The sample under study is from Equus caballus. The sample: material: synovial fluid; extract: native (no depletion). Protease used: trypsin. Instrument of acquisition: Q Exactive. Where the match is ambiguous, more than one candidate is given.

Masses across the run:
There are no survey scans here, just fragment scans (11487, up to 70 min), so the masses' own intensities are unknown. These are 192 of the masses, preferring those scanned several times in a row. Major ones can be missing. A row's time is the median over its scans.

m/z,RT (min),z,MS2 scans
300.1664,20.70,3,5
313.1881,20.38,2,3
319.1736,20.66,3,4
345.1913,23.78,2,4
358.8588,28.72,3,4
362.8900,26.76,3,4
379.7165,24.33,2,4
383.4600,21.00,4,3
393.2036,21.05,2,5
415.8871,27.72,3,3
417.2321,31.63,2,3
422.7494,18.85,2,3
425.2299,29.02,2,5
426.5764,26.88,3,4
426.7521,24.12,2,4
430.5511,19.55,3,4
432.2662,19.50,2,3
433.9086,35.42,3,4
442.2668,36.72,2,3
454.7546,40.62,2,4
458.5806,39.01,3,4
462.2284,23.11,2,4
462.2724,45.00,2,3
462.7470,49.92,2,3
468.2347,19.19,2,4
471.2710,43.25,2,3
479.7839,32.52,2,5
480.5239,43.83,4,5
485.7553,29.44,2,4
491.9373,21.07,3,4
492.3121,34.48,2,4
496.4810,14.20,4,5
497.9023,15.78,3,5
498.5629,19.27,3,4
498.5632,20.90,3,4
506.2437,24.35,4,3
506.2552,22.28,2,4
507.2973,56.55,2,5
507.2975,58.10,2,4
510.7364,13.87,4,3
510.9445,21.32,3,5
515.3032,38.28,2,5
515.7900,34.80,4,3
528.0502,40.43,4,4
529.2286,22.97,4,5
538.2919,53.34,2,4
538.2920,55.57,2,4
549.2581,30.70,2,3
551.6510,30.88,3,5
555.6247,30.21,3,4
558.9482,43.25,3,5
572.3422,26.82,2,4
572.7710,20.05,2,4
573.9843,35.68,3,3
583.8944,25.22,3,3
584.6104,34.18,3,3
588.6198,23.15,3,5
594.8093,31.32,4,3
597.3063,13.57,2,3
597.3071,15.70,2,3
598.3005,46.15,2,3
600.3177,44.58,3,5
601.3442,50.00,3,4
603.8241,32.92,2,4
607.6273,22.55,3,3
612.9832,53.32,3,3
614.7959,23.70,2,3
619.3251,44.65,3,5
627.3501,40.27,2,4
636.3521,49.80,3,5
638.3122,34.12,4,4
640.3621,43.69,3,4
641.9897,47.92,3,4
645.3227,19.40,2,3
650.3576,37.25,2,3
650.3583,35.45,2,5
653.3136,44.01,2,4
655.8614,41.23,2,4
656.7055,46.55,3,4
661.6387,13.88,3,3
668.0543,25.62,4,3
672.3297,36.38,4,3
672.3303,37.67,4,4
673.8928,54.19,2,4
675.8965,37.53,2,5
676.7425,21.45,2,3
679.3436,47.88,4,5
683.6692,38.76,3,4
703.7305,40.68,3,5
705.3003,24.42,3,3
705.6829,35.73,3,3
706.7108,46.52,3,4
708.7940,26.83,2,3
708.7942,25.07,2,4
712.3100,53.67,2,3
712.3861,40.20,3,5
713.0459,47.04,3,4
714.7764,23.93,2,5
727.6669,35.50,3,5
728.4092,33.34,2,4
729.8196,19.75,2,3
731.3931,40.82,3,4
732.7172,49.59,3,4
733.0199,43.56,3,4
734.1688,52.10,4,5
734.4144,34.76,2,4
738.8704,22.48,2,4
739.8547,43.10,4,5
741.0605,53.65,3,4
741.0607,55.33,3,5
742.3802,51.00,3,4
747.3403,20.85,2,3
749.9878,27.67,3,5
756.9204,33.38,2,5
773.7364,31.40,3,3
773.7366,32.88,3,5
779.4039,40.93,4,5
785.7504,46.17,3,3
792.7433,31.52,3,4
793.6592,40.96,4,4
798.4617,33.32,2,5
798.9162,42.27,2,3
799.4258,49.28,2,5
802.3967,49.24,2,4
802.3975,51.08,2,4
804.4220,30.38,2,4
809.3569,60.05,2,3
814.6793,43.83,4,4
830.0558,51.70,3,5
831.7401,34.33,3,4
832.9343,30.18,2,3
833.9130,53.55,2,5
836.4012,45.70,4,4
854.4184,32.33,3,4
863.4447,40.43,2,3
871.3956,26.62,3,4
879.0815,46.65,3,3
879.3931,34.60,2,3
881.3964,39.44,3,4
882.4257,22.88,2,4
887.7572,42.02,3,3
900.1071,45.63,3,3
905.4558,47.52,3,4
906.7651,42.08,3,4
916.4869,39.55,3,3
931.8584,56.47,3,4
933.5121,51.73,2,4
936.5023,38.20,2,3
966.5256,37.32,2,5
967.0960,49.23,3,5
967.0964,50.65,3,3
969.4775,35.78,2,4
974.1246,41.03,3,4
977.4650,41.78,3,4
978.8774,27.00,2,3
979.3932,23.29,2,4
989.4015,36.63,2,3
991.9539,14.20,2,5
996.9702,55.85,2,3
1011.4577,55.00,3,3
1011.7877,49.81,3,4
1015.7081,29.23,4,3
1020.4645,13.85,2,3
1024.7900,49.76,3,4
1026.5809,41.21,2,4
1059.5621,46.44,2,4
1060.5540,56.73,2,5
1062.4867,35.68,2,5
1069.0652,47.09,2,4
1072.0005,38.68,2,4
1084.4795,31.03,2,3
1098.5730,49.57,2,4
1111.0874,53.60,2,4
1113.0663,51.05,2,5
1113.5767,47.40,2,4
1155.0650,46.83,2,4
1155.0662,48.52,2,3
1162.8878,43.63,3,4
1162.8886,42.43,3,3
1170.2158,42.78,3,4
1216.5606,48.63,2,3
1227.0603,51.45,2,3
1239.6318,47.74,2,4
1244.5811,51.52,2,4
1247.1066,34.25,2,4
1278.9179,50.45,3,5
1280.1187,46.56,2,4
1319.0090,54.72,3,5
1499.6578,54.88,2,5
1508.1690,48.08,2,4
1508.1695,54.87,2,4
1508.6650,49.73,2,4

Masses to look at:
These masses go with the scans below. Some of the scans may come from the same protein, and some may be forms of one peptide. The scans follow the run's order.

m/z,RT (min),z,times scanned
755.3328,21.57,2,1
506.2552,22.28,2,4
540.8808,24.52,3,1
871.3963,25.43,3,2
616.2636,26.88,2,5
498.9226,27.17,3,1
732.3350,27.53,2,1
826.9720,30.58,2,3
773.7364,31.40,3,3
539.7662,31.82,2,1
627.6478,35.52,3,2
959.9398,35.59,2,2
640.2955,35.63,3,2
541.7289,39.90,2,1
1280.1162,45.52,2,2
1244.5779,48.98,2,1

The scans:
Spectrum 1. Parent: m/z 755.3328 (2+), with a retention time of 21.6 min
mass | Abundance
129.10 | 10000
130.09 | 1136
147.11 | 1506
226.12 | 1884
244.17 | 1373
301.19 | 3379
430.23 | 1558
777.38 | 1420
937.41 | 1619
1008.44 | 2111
Plausible peptides: {"EDKEAC[Carbamidomethyl]FAEEGPK": "almost certain"}
From: Albumin (ALB, P35747)
Fragment matches: 129.10 [y1-H2O], 301.19 [y3], 1008.44 [y9], 937.41 [y8], 430.23 [y4], 147.11 [y1], 777.38 [y7], 244.17 [y2], 130.09 [y1-NH3]

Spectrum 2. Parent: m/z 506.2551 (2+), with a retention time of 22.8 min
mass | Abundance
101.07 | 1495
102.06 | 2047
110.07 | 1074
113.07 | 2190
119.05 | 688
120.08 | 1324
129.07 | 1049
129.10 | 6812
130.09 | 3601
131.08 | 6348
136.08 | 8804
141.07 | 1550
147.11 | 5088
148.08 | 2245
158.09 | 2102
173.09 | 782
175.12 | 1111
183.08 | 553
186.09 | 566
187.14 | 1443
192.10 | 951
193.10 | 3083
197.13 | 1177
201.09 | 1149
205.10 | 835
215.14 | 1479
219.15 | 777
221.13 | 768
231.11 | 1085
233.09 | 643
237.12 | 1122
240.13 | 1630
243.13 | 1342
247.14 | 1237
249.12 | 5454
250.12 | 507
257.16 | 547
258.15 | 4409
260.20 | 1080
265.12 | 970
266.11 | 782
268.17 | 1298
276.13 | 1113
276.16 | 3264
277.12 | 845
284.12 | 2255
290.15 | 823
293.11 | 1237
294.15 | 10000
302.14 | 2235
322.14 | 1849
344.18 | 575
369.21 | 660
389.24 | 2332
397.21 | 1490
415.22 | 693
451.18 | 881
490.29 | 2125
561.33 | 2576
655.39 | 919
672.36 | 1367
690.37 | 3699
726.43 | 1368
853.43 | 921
Plausible peptides: {"[Carbamidomethyl]-TYEATLEK": "highly likely"}
From: Albumin (ALB, P35747)
Fragment matches: 294.15 [a2], 136.08 [Imm-Y], 129.10 [y1-H2O], 131.08 [a1], 147.11 [y1], 258.15 [y2-H2O], 690.37 [y6], 130.09 [y1-NH3], 276.16 [y2], 561.33 [y5], 389.24 [y3], 284.12 [int. EAT-H2O], 302.14 [int. EAT], 490.29 [y4], 102.06 [Imm-E], 322.14 [b2], 215.14 [int. TL], 187.14 [int. TL-CO], 672.36 [y6-H2O], 243.13 [int. LE], 293.11 [int. YE], 197.13 [int. TL-H2O], 201.09 [int. EA], 265.12 [int. YE-CO], 853.43 [y7], 451.18 [b3], 173.09 [int. AT], 415.22 [int. EATL], 344.18 [int. TLE], 183.08 [int. EA-H2O]

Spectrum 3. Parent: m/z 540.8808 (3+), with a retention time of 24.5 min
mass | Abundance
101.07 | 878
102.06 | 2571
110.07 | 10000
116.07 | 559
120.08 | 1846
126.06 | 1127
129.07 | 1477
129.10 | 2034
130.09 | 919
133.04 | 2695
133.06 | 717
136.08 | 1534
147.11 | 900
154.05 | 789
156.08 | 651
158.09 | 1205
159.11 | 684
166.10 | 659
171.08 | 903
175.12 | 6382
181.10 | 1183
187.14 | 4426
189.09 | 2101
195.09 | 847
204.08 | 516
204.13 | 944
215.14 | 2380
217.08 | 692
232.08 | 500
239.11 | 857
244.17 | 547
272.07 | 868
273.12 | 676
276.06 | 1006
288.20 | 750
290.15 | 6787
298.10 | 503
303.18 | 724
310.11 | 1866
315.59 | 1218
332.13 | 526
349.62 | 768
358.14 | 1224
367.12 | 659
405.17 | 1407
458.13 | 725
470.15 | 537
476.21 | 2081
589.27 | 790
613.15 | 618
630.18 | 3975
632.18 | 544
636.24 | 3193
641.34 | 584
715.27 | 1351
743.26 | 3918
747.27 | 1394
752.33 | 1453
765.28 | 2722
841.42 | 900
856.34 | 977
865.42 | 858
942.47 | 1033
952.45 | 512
Plausible peptides: {"C[Carbamidomethyl]C[Carbamidomethyl]HGDLLEC[Carbamidomethyl]ADDR": "almost certain"}
From: Albumin (ALB, P35747)
Fragment matches: 110.07 [Imm-H], 290.15 [y2], 175.12 [y1], 630.18 [b5], 743.26 [b6], 636.24 [y5], 765.28 [y6], 133.04 [a1], 102.06 [Imm-E], 476.21 [y4], 310.11 [y5-NH3(2+)], 405.17 [y3], 747.27 [y6-H2O], 715.27 [a6], 315.59 [b5(2+)], 158.09 [y1-NH3], 856.34 [b7], 195.09 [int. HG], 458.13 [b3], 273.12 [y2-NH3], 470.15 [int. C[Carbamidomethyl]HGD], 204.08 [int. C[Carbamidomethyl]A-CO], 298.10 [int. C[Carbamidomethyl]H], 232.08 [int. C[Carbamidomethyl]A]

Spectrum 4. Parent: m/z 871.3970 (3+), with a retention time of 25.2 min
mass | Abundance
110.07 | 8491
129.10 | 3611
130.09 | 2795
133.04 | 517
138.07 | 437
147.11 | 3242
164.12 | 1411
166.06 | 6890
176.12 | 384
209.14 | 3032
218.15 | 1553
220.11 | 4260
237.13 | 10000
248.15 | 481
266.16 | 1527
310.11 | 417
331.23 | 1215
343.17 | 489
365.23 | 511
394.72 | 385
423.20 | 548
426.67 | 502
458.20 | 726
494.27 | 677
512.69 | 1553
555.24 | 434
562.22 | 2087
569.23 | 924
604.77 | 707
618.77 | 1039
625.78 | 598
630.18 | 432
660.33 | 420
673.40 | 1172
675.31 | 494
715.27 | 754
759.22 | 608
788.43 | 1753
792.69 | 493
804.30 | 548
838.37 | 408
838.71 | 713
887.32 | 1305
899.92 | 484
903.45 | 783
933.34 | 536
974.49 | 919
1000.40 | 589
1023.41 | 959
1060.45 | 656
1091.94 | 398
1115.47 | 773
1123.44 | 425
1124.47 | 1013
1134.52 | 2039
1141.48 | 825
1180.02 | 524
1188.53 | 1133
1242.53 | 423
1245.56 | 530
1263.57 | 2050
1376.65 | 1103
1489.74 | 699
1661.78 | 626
Plausible peptides: {"VHKEC[Carbamidomethyl]C[Carbamidomethyl]HGDLLEC[Carbamidomethyl]ADDRADLAK": "almost certain"}
From: Albumin (ALB, P35747)
Fragment matches: 237.13 [b2], 110.07 [Imm-H], 129.10 [y1-H2O], 147.11 [y1], 209.14 [a2], 130.09 [y1-NH3], 562.22 [b9(2+)], 1263.57 [y11], 1134.52 [y10], 788.43 [y7], 218.15 [y2], 266.16 [int. HK], 331.23 [y3], 673.40 [y6], 1188.53 [y20(2+)], 1376.65 [y12], 618.77 [b10(2+)], 1124.47 [y19(2+)], 974.49 [y9], 1141.48 [b19(2+)], 903.45 [y8], 1115.47 [y19-H2O(2+)], 458.20 [int. ADDR], 838.71 [y21(3+) 13C], 1489.74 [y13], 494.27 [b4], 1661.78 [y15], 423.20 [int. HGDL], 1245.56 [y11-H2O], 1180.02 [y20-NH3(2+)], 133.04 [Imm-C(cam)], 365.23 [b3], 675.31 [b11(2+)], 792.69 [y20(3+)], 343.17 [int. DRA], 899.92 [y16(2+)], 555.24 [int. HKEC[Carbamidomethyl]], 1123.44 [b9], 310.11 [int. HGD], 838.37 [y21(3+)], 394.72 [y7(2+)]

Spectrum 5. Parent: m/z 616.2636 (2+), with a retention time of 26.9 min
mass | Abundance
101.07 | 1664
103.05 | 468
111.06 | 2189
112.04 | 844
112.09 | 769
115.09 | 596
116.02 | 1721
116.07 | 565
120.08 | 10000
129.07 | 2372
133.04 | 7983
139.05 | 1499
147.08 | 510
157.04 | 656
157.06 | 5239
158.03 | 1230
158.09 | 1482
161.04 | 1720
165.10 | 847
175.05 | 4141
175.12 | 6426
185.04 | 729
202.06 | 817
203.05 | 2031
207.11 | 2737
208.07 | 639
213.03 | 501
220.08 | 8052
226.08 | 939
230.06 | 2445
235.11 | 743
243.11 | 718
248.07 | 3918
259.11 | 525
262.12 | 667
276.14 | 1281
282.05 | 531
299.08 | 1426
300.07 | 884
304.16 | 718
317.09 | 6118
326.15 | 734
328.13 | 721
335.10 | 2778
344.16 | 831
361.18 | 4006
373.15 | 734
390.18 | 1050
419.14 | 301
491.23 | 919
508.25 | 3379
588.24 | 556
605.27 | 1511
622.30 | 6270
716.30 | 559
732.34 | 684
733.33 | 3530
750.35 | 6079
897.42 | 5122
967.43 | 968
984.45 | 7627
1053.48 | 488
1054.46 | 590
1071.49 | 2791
Plausible peptides: {"C[Carbamidomethyl]SSFQNFGER": "almost certain"}
From: Albumin (ALB, P35747)
Fragment matches: 120.08 [Imm-F], 220.08 [a2], 133.04 [a1], 984.45 [y8], 175.12 [y1], 622.30 [y5], 317.09 [b3-H2O], 750.35 [y6], 897.42 [y7], 361.18 [y3], 248.07 [b2], 733.33 [y6-NH3], 508.25 [y4], 1071.49 [y9], 335.10 [b3], 207.11 [int. SF-CO], 230.06 [b2-H2O], 101.07 [Imm-Q], 605.27 [y5-NH3], 158.09 [y1-NH3], 276.14 [int. FQ], 390.18 [int. FQN], 967.43 [y8-NH3], 491.23 [y4-NH3], 344.16 [y3-NH3], 112.09 [Imm-R-NH3], 235.11 [int. SF], 243.11 [int. QN], 304.16 [y2], 732.34 [y6-H2O], 262.12 [int. NF], 1054.46 [y9-NH3], 1053.48 [y9-H2O]

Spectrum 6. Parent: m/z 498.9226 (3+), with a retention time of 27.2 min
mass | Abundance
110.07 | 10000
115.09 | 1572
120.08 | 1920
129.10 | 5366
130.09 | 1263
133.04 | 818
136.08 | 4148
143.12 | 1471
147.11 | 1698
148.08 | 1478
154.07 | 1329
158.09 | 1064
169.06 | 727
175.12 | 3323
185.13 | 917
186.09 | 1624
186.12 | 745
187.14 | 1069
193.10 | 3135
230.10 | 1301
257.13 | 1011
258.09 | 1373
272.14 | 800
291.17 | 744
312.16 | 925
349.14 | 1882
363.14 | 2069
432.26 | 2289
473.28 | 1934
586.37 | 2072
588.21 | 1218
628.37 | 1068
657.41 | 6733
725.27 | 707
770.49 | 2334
Plausible peptides: {"PC[Carbamidomethyl]SENHLALALNR": "almost certain"}
From: Albumin (ALB, P35747)
Fragment matches: 110.07 [Imm-H], 657.41 [y6], 175.12 [y1], 770.49 [y7], 586.37 [y5], 363.14 [b6(2+)], 473.28 [y4], 258.09 [b2], 230.10 [a2], 588.21 [b5], 158.09 [y1-NH3], 185.13 [int. LA], 133.04 [Imm-C(cam)], 272.14 [y2-NH3], 725.27 [b6]

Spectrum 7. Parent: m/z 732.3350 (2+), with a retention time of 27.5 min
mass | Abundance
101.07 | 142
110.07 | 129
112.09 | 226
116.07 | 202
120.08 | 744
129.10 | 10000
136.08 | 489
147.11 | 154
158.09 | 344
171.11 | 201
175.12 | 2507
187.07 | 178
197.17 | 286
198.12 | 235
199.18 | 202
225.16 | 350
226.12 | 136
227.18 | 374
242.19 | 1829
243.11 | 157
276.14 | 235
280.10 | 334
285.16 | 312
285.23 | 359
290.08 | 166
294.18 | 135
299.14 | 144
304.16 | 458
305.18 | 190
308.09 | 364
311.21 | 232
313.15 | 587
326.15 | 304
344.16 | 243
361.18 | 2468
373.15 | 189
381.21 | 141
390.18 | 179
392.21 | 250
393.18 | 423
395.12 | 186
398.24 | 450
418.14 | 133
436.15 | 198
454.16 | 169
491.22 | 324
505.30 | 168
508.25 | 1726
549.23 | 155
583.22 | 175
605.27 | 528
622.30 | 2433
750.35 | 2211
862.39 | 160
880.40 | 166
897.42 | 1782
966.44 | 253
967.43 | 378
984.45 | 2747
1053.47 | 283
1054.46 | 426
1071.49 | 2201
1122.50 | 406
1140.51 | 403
Against scan 5, the neutral mass is about 232.14 Da heavier. The peaks in common include that scan's y2, y3, y4, y5, y6, y7, y8 and y9.
Plausible peptides: {"LKC[Trioxidation]SSFQNFGER": "highly likely"}
From: Albumin (ALB, P35747)
Fragment matches: 984.45 [y8], 175.12 [y1], 361.18 [y3], 622.30 [y5], 750.35 [y6], 1071.49 [y9], 242.19 [b2], 897.42 [y7], 508.25 [y4], 120.08 [Imm-F], 605.27 [y5-NH3], 304.16 [y2], 1054.46 [y9-NH3], 393.18 [b3], 967.43 [y8-NH3], 225.16 [b2-NH3], 158.09 [y1-NH3], 280.10 [int. KC[Trioxidation]], 491.22 [y4-NH3], 1053.47 [y9-H2O], 966.44 [y8-H2O], 344.16 [y3-NH3], 276.14 [int. FQ], 112.09 [Imm-R-NH3], 390.18 [int. FQN], 187.07 [int. GE], 454.16 [int. KC[Trioxidation]SS], 880.40 [y7-NH3], 243.11 [int. QN], 549.23 [b5-H2O], 101.07 [Imm-Q]

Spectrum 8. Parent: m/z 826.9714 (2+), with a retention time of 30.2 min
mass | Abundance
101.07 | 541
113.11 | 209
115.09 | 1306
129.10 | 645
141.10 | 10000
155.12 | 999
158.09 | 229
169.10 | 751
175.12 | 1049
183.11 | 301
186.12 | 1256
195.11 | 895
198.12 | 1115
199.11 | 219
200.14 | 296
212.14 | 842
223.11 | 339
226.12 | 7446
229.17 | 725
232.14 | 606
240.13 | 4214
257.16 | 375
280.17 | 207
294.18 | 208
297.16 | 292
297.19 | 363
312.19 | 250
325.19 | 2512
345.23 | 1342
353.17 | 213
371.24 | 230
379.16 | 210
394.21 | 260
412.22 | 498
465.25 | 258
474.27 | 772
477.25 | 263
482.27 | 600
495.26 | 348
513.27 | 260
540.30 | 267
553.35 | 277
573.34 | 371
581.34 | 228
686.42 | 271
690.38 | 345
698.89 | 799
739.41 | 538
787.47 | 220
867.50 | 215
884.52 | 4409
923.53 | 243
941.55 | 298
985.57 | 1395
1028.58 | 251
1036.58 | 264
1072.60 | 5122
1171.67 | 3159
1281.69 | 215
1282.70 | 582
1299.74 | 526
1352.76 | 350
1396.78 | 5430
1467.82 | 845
Plausible peptides: {"[Carbamidomethyl]-KAPQVSTPTLVEIGR": "highly likely", "K[Carbamidomethyl]APQVSTPTLVEIGR": "less likely"}
From: Albumin (ALB, P35747)
Fragment matches for the first candidate: 141.10 [int. AP-CO], 226.12 [int. PQ], 1396.78 [y13], 1072.60 [y10], 884.52 [y8], 240.13 [b2-NH3], 1171.67 [y11], 325.19 [int. PQV], 985.57 [y9], 345.23 [y3], 186.12 [b1], 198.12 [int. PQ-CO], 175.12 [y1], 1467.82 [y14], 698.89 [y13(2+)], 474.27 [y4], 169.10 [int. AP], 229.17 [a2], 232.14 [y2], 482.27 [b4], 1282.70 [y12-NH3], 101.07 [Imm-Q], 1299.74 [y12], 412.22 [int. PQVS], 257.16 [b2], 573.34 [y5], 690.38 [y13-NH3(2+)], 297.16 [int. APQ], 553.35 [a5], 686.42 [y6], 540.30 [int. PTLVE], 513.27 [int. PQVST], 465.25 [b4-NH3], 312.19 [int. PTL], 158.09 [y1-NH3], 581.34 [b5], 787.47 [y7], 199.11 [int. TP], 867.50 [y8-NH3], 294.18 [int. PTL-H2O]

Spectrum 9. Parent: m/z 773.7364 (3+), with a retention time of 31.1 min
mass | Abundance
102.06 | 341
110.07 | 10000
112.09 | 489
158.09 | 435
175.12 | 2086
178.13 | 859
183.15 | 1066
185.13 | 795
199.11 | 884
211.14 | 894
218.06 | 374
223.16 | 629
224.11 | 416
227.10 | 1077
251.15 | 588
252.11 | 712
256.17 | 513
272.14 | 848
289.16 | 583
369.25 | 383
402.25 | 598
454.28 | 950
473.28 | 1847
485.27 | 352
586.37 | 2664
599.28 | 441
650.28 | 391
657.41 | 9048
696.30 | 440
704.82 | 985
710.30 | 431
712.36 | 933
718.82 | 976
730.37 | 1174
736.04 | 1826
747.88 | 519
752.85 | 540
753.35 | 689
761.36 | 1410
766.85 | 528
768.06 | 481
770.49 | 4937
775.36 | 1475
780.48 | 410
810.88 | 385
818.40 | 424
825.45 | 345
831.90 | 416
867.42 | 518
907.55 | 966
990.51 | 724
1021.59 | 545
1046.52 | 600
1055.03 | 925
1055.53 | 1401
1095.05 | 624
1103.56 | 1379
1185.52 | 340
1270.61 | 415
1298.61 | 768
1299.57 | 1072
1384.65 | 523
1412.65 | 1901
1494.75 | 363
Compared with scan 6, the neutral mass is about 824.44 Da heavier. Shared peaks include scan 6's y1, y4, y5, y6 and y7. Shifted by that mass, divided by the ion's charge: that scan's b5 to 1412.65 (b12 here), b6(2+) to 775.36 (b13(2+) here).
Plausible peptides: {"LPESERLPC[Carbamidomethyl]SENHLALALNR": "almost certain"}
From: Albumin (ALB, P35747)
Fragment matches: 110.07 [Imm-H], 657.41 [y6], 770.49 [y7], 586.37 [y5], 175.12 [y1], 1412.65 [b12], 473.28 [y4], 736.04 [y19(3+)], 775.36 [b13(2+)], 1055.53 [y18(2+) 13C], 1103.56 [y19(2+)], 227.10 [int. PE], 183.15 [a2], 907.55 [y8], 454.28 [y8(2+)], 712.36 [b6], 1055.03 [y18(2+)], 211.14 [b2], 199.11 [int. PE-CO], 272.14 [y2-NH3], 185.13 [int. LA], 1298.61 [b11], 990.51 [y17(2+)], 252.11 [int. NH], 223.16 [int. HL-CO], 1095.05 [y19-NH3(2+)], 1046.52 [y18-NH3(2+)], 402.25 [y3], 251.15 [int. HL], 289.16 [y2], 1021.59 [y9], 766.85 [b13-NH3(2+)], 1384.65 [a12], 747.88 [y13(2+)], 867.42 [b15(2+)], 256.17 [int. ALA], 112.09 [Imm-R-NH3], 768.06 [precursor-NH3(3+)], 599.28 [int. PESER], 158.09 [y1-NH3], 831.90 [b14(2+)], 224.11 [int. NH-CO], 1270.61 [a11], 369.25 [int. LALA], 1494.75 [y13], 825.45 [b7], 102.06 [Imm-E]

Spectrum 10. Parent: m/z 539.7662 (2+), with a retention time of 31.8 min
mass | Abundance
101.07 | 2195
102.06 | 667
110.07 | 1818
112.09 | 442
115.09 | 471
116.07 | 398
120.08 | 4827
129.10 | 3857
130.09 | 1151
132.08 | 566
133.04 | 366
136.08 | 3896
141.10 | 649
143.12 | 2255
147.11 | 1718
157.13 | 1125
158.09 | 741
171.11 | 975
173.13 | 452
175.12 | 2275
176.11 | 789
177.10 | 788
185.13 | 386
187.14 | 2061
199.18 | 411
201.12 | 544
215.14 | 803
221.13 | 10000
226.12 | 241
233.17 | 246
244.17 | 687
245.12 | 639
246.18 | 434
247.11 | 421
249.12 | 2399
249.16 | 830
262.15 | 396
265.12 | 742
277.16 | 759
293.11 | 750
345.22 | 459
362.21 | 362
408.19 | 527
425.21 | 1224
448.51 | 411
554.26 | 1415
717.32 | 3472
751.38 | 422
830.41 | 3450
Plausible peptides: {"TFLYEYSR": "almost certain"}
From: Albumin (ALB, P35747)
Fragment matches: 221.13 [a2], 120.08 [Imm-F], 136.08 [Imm-Y], 717.32 [y5], 830.41 [y6], 249.12 [b2], 175.12 [y1], 554.26 [y4], 425.21 [y3], 249.16 [int. LY-CO], 277.16 [int. LY], 293.11 [int. YE], 265.12 [int. YE-CO], 158.09 [y1-NH3], 102.06 [Imm-E], 245.12 [y2-NH3], 408.19 [y3-NH3], 112.09 [Imm-R-NH3], 262.15 [y2], 362.21 [b3]

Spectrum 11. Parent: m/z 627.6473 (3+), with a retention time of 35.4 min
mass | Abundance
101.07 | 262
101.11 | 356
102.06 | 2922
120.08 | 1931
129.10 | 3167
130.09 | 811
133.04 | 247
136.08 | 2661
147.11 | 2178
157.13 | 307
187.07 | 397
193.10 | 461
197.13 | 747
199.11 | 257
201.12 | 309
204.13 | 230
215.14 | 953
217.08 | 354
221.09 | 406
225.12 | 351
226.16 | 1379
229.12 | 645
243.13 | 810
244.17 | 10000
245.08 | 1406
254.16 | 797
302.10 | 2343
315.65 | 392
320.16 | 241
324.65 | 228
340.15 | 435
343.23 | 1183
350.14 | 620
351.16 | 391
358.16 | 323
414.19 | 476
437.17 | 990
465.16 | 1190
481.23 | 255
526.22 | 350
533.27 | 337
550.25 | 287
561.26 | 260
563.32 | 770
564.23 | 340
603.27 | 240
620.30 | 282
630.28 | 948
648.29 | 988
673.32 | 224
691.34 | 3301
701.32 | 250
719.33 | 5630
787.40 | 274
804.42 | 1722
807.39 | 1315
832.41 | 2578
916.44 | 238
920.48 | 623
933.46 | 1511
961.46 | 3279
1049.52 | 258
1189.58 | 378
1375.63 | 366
Plausible peptides: {"RPC[Carbamidomethyl]FSALELDEGYVPK": "almost certain"}
From: Albumin (ALB, P35747)
Fragment matches: 244.17 [y2], 719.33 [b6], 691.34 [a6], 961.46 [b8], 129.10 [y1-H2O], 102.06 [Imm-E], 136.08 [Imm-Y], 832.41 [b7], 302.10 [int. DEG], 147.11 [y1], 120.08 [Imm-F], 804.42 [a7], 933.46 [a8], 245.08 [int. DE], 226.16 [y2-H2O], 807.39 [y7], 465.16 [int. DEGY], 343.23 [y3], 648.29 [b5], 215.14 [int. LE-CO], 630.28 [b5-H2O], 130.09 [y1-NH3], 243.13 [int. LE], 254.16 [b2], 563.32 [y5], 197.13 [int. VP], 229.12 [int. LD], 920.48 [y8], 350.14 [int. EGY], 414.19 [b3], 193.10 [int. GY-CO], 340.15 [int. ELD-H2O], 221.09 [int. GY], 187.07 [int. EG], 315.65 [b5-H2O(2+)], 351.16 [b6-H2O(2+)], 1189.58 [b10], 1375.63 [b12], 101.11 [Imm-K], 217.08 [int. DE-CO], 225.12 [int. LE-H2O], 533.27 [a4], 358.16 [int. ELD], 201.12 [int. LD-CO], 620.30 [a5], 561.26 [b4], 1049.52 [y9], 481.23 [b8(2+)], 701.32 [b6-H2O], 133.04 [Imm-C(cam)], 320.16 [int. GYV], 324.65 [b5(2+)]

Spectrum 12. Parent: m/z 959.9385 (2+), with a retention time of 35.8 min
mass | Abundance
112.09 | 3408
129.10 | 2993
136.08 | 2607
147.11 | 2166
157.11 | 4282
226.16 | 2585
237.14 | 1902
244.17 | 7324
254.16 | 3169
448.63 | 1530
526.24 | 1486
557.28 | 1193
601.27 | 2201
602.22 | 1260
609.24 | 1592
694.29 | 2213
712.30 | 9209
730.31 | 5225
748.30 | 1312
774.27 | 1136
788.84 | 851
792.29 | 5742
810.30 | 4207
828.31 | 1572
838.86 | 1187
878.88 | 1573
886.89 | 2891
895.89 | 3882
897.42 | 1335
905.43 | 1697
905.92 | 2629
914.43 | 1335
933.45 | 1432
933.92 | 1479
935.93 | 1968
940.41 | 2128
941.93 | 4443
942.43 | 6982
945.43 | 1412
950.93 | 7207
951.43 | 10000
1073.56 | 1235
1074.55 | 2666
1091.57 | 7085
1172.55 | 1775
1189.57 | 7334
Plausible peptides: {"RPC[Carbamidomethyl]FSALELDEGYVPK, carrying a calcium ion in place of two protons (+37.947 Da) at an undetermined site": "about even"}
From: Albumin (ALB, P35747), if the peptide is right
Fragment matches: 951.43 [precursor-NH3(2+)], 712.30 [y6-H2O], 1189.57 [b10], 244.17 [y2], 950.93 [precursor-H2O(2+)], 730.31 [y6], 112.09 [Imm-R-NH3], 254.16 [b2], 129.10 [y1-H2O], 886.89 [b15(2+)], 1074.55 [b9], 136.08 [Imm-Y], 226.16 [y2-H2O], 147.11 [y1], 940.41 [y8-H2O], 237.14 [b2-NH3], 1172.55 [b10-NH3], 828.31 [y7-NH3]

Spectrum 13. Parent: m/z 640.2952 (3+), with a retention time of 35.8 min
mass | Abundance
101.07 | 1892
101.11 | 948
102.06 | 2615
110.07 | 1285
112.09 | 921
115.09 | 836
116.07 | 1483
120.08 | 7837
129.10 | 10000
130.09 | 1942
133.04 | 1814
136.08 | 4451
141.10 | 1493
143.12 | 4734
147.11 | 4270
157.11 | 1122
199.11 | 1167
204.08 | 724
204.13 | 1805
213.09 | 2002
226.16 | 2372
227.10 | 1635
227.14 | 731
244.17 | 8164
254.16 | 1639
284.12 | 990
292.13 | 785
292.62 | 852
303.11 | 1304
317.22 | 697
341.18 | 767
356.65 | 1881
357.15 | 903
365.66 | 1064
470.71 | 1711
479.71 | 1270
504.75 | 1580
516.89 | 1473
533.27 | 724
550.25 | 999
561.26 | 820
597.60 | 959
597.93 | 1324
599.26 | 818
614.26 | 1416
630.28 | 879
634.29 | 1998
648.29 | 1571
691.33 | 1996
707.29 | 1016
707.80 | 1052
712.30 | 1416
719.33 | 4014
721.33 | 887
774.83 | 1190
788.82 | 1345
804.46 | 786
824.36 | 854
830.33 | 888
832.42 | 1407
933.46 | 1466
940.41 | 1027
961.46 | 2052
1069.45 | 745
Against scan 11, the neutral mass is about 37.94 Da heavier. Recurring here: that scan's b2, b4, b5, b6, b7, b8, y1 and y2.
Plausible peptides: {"RPC[Carbamidomethyl]FSALELDEGYVPK and a calcium ion in place of two protons (+37.947 Da), position not fixed by the fragments": "highly likely"}
From: Albumin (ALB, P35747)
Fragment matches: 129.10 [y1-H2O], 244.17 [y2], 120.08 [Imm-F], 136.08 [Imm-Y], 147.11 [y1], 719.33 [b6], 102.06 [Imm-E], 226.16 [y2-H2O], 961.46 [b8], 634.29 [precursor-H2O(3+)], 691.33 [a6], 130.09 [y1-NH3], 133.04 [Imm-C(cam)], 470.71 [y8-H2O(2+)], 254.16 [b2], 648.29 [b5], 933.46 [a8], 614.26 [b10(2+)], 832.42 [b7], 788.82 [b13(2+)], 479.71 [y8(2+)], 707.80 [b12(2+) 13C], 940.41 [y8-H2O], 707.29 [b12(2+)], 101.11 [Imm-K], 112.09 [Imm-R-NH3], 630.28 [b5-H2O], 824.36 [y14-H2O(2+)], 561.26 [b4], 1069.45 [y9-H2O], 227.14 [y2-NH3], 533.27 [a4]

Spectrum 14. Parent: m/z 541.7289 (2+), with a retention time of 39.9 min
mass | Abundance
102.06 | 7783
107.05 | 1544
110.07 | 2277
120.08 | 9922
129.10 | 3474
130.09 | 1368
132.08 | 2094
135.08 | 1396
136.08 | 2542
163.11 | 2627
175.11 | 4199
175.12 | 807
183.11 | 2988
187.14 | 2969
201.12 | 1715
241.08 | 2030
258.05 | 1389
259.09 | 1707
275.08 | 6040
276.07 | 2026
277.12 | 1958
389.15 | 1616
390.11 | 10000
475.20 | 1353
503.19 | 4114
Plausible peptides: {"NC[Carbamidomethyl]DLFEEVG": "almost certain"}
From: Albumin (ALB, P35747)
Fragment matches: 390.11 [b3], 120.08 [Imm-F], 102.06 [Imm-E], 275.08 [b2], 175.11 [y2], 503.19 [b4], 241.08 [int. EE-H2O], 276.07 [int. C[Carbamidomethyl]D], 277.12 [int. FE], 259.09 [int. EE], 389.15 [int. C[Carbamidomethyl]DL], 258.05 [b2-NH3], 475.20 [a4]

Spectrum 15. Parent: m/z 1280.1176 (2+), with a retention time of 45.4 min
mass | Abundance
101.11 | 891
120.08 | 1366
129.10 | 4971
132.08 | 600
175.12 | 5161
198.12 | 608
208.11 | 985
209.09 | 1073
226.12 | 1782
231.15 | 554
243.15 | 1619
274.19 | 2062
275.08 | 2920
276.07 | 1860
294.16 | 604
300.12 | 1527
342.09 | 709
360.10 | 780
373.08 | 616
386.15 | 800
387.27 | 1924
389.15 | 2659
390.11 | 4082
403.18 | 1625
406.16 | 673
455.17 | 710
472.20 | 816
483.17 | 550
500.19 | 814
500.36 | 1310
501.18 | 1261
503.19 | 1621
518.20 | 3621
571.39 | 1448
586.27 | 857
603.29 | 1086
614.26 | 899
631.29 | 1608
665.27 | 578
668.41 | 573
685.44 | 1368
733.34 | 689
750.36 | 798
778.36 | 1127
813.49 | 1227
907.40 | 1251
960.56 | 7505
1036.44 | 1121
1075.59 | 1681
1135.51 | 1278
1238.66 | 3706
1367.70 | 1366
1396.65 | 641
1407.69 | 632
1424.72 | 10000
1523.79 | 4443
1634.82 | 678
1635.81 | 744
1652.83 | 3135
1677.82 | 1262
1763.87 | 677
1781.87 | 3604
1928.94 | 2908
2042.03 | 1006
Plausible peptides: {"KNC[Carbamidomethyl]DLFEEVGEYDFQNALIVR": "almost certain"}
From: Albumin (ALB, P35747)
Fragment matches: 1424.72 [y12], 960.56 [y8], 175.12 [y1], 1523.79 [y13], 390.11 [int. NC[Carbamidomethyl]D], 1238.66 [y10], 518.20 [b4], 1781.87 [y15], 1652.83 [y14], 275.08 [int. NC[Carbamidomethyl]], 1928.94 [y16], 389.15 [int. C[Carbamidomethyl]DL], 274.19 [y2], 387.27 [y3], 276.07 [int. C[Carbamidomethyl]D], 226.12 [b2-NH3], 1075.59 [y9], 403.18 [b3], 503.19 [int. NC[Carbamidomethyl]DL], 243.15 [b2], 631.29 [b5], 571.39 [y5], 685.44 [y6], 120.08 [Imm-F], 1367.70 [y11], 500.36 [y4], 1135.51 [b9], 501.18 [b4-NH3], 907.40 [b7], 813.49 [y7], 778.36 [b6], 1036.44 [b8], 603.29 [a5], 2042.03 [y17], 614.26 [b5-NH3], 101.11 [a1], 500.19 [b4-H2O], 386.15 [b3-NH3], 750.36 [a6], 1635.81 [y14-NH3], 1634.82 [y14-H2O], 1763.87 [y15-H2O], 406.16 [int. FEE], 1407.69 [y12-NH3], 668.41 [y6-NH3]

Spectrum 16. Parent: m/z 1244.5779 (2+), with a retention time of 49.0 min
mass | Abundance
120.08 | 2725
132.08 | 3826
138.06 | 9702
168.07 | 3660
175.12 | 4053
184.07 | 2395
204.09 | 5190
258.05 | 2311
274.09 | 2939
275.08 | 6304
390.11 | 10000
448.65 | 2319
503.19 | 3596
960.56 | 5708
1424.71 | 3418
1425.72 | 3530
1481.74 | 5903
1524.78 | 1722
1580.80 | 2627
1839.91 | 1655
Plausible peptides: {"NC[Carbamidomethyl]DLFEEVGE[Carbamidomethyl]YDFQNALIVR": "less likely", "NC[Carbamidomethyl]DLFEEVGEYD[Carbamidomethyl]FQNALIVR": "less likely"}
From: Albumin (ALB, P35747), if the peptide is right
Fragment matches for the first candidate: 390.11 [b3], 275.08 [b2], 1481.74 [y12], 960.56 [y8], 175.12 [y1], 503.19 [b4], 1425.72 [y11 13C], 1424.71 [y11], 120.08 [Imm-F], 1580.80 [y13], 258.05 [b2-NH3]

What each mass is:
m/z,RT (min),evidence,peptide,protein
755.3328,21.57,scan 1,EDKEAC[Carbamidomethyl]FAEEGPK,ALB
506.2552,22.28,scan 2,[Carbamidomethyl]-TYEATLEK,ALB
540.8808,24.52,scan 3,C[Carbamidomethyl]C[Carbamidomethyl]HGDLLEC[Carbamidomethyl]ADDR,ALB
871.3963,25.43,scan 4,VHKEC[Carbamidomethyl]C[Carbamidomethyl]HGDLLEC[Carbamidomethyl]ADDRADLAK,ALB
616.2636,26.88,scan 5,C[Carbamidomethyl]SSFQNFGER,ALB
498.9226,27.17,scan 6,PC[Carbamidomethyl]SENHLALALNR,ALB
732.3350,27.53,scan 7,LKC[Trioxidation]SSFQNFGER,ALB
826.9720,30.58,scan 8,[Carbamidomethyl]-KAPQVSTPTLVEIGR (site uncertain),ALB
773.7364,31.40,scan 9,LPESERLPC[Carbamidomethyl]SENHLALALNR,ALB
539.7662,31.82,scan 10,TFLYEYSR,ALB
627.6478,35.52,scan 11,RPC[Carbamidomethyl]FSALELDEGYVPK,ALB
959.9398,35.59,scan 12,"RPC[Carbamidomethyl]FSALELDEGYVPK and a calcium ion in place of two protons (+37.947 Da), position not fixed by the fragments (only a guess)","ALB, if the peptide is right"
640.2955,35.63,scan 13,RPC[Carbamidomethyl]FSALELDEGYVPK + a calcium ion in place of two protons (+37.947 Da) (site open),ALB
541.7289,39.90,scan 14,NC[Carbamidomethyl]DLFEEVG,ALB
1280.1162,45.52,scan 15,KNC[Carbamidomethyl]DLFEEVGEYDFQNALIVR,ALB
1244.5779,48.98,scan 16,NC[Carbamidomethyl]DLFEEVGE[Carbamidomethyl]YDFQNALIVR (only a guess),"ALB, if the peptide is right"

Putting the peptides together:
- Scans 1, 2, 3, 4, 5, 6, 7, 8, 9, 10, 11, 13, 14 and 15: 13 peptides of Albumin (ALB, P35747). These scans cover residues 221-232, 264-285, 352-359, 375-382, 413-433, 437-451, 463-482, 508-523 and 585-597 of its 607 residues. Scans 12 and 16 may belong here too.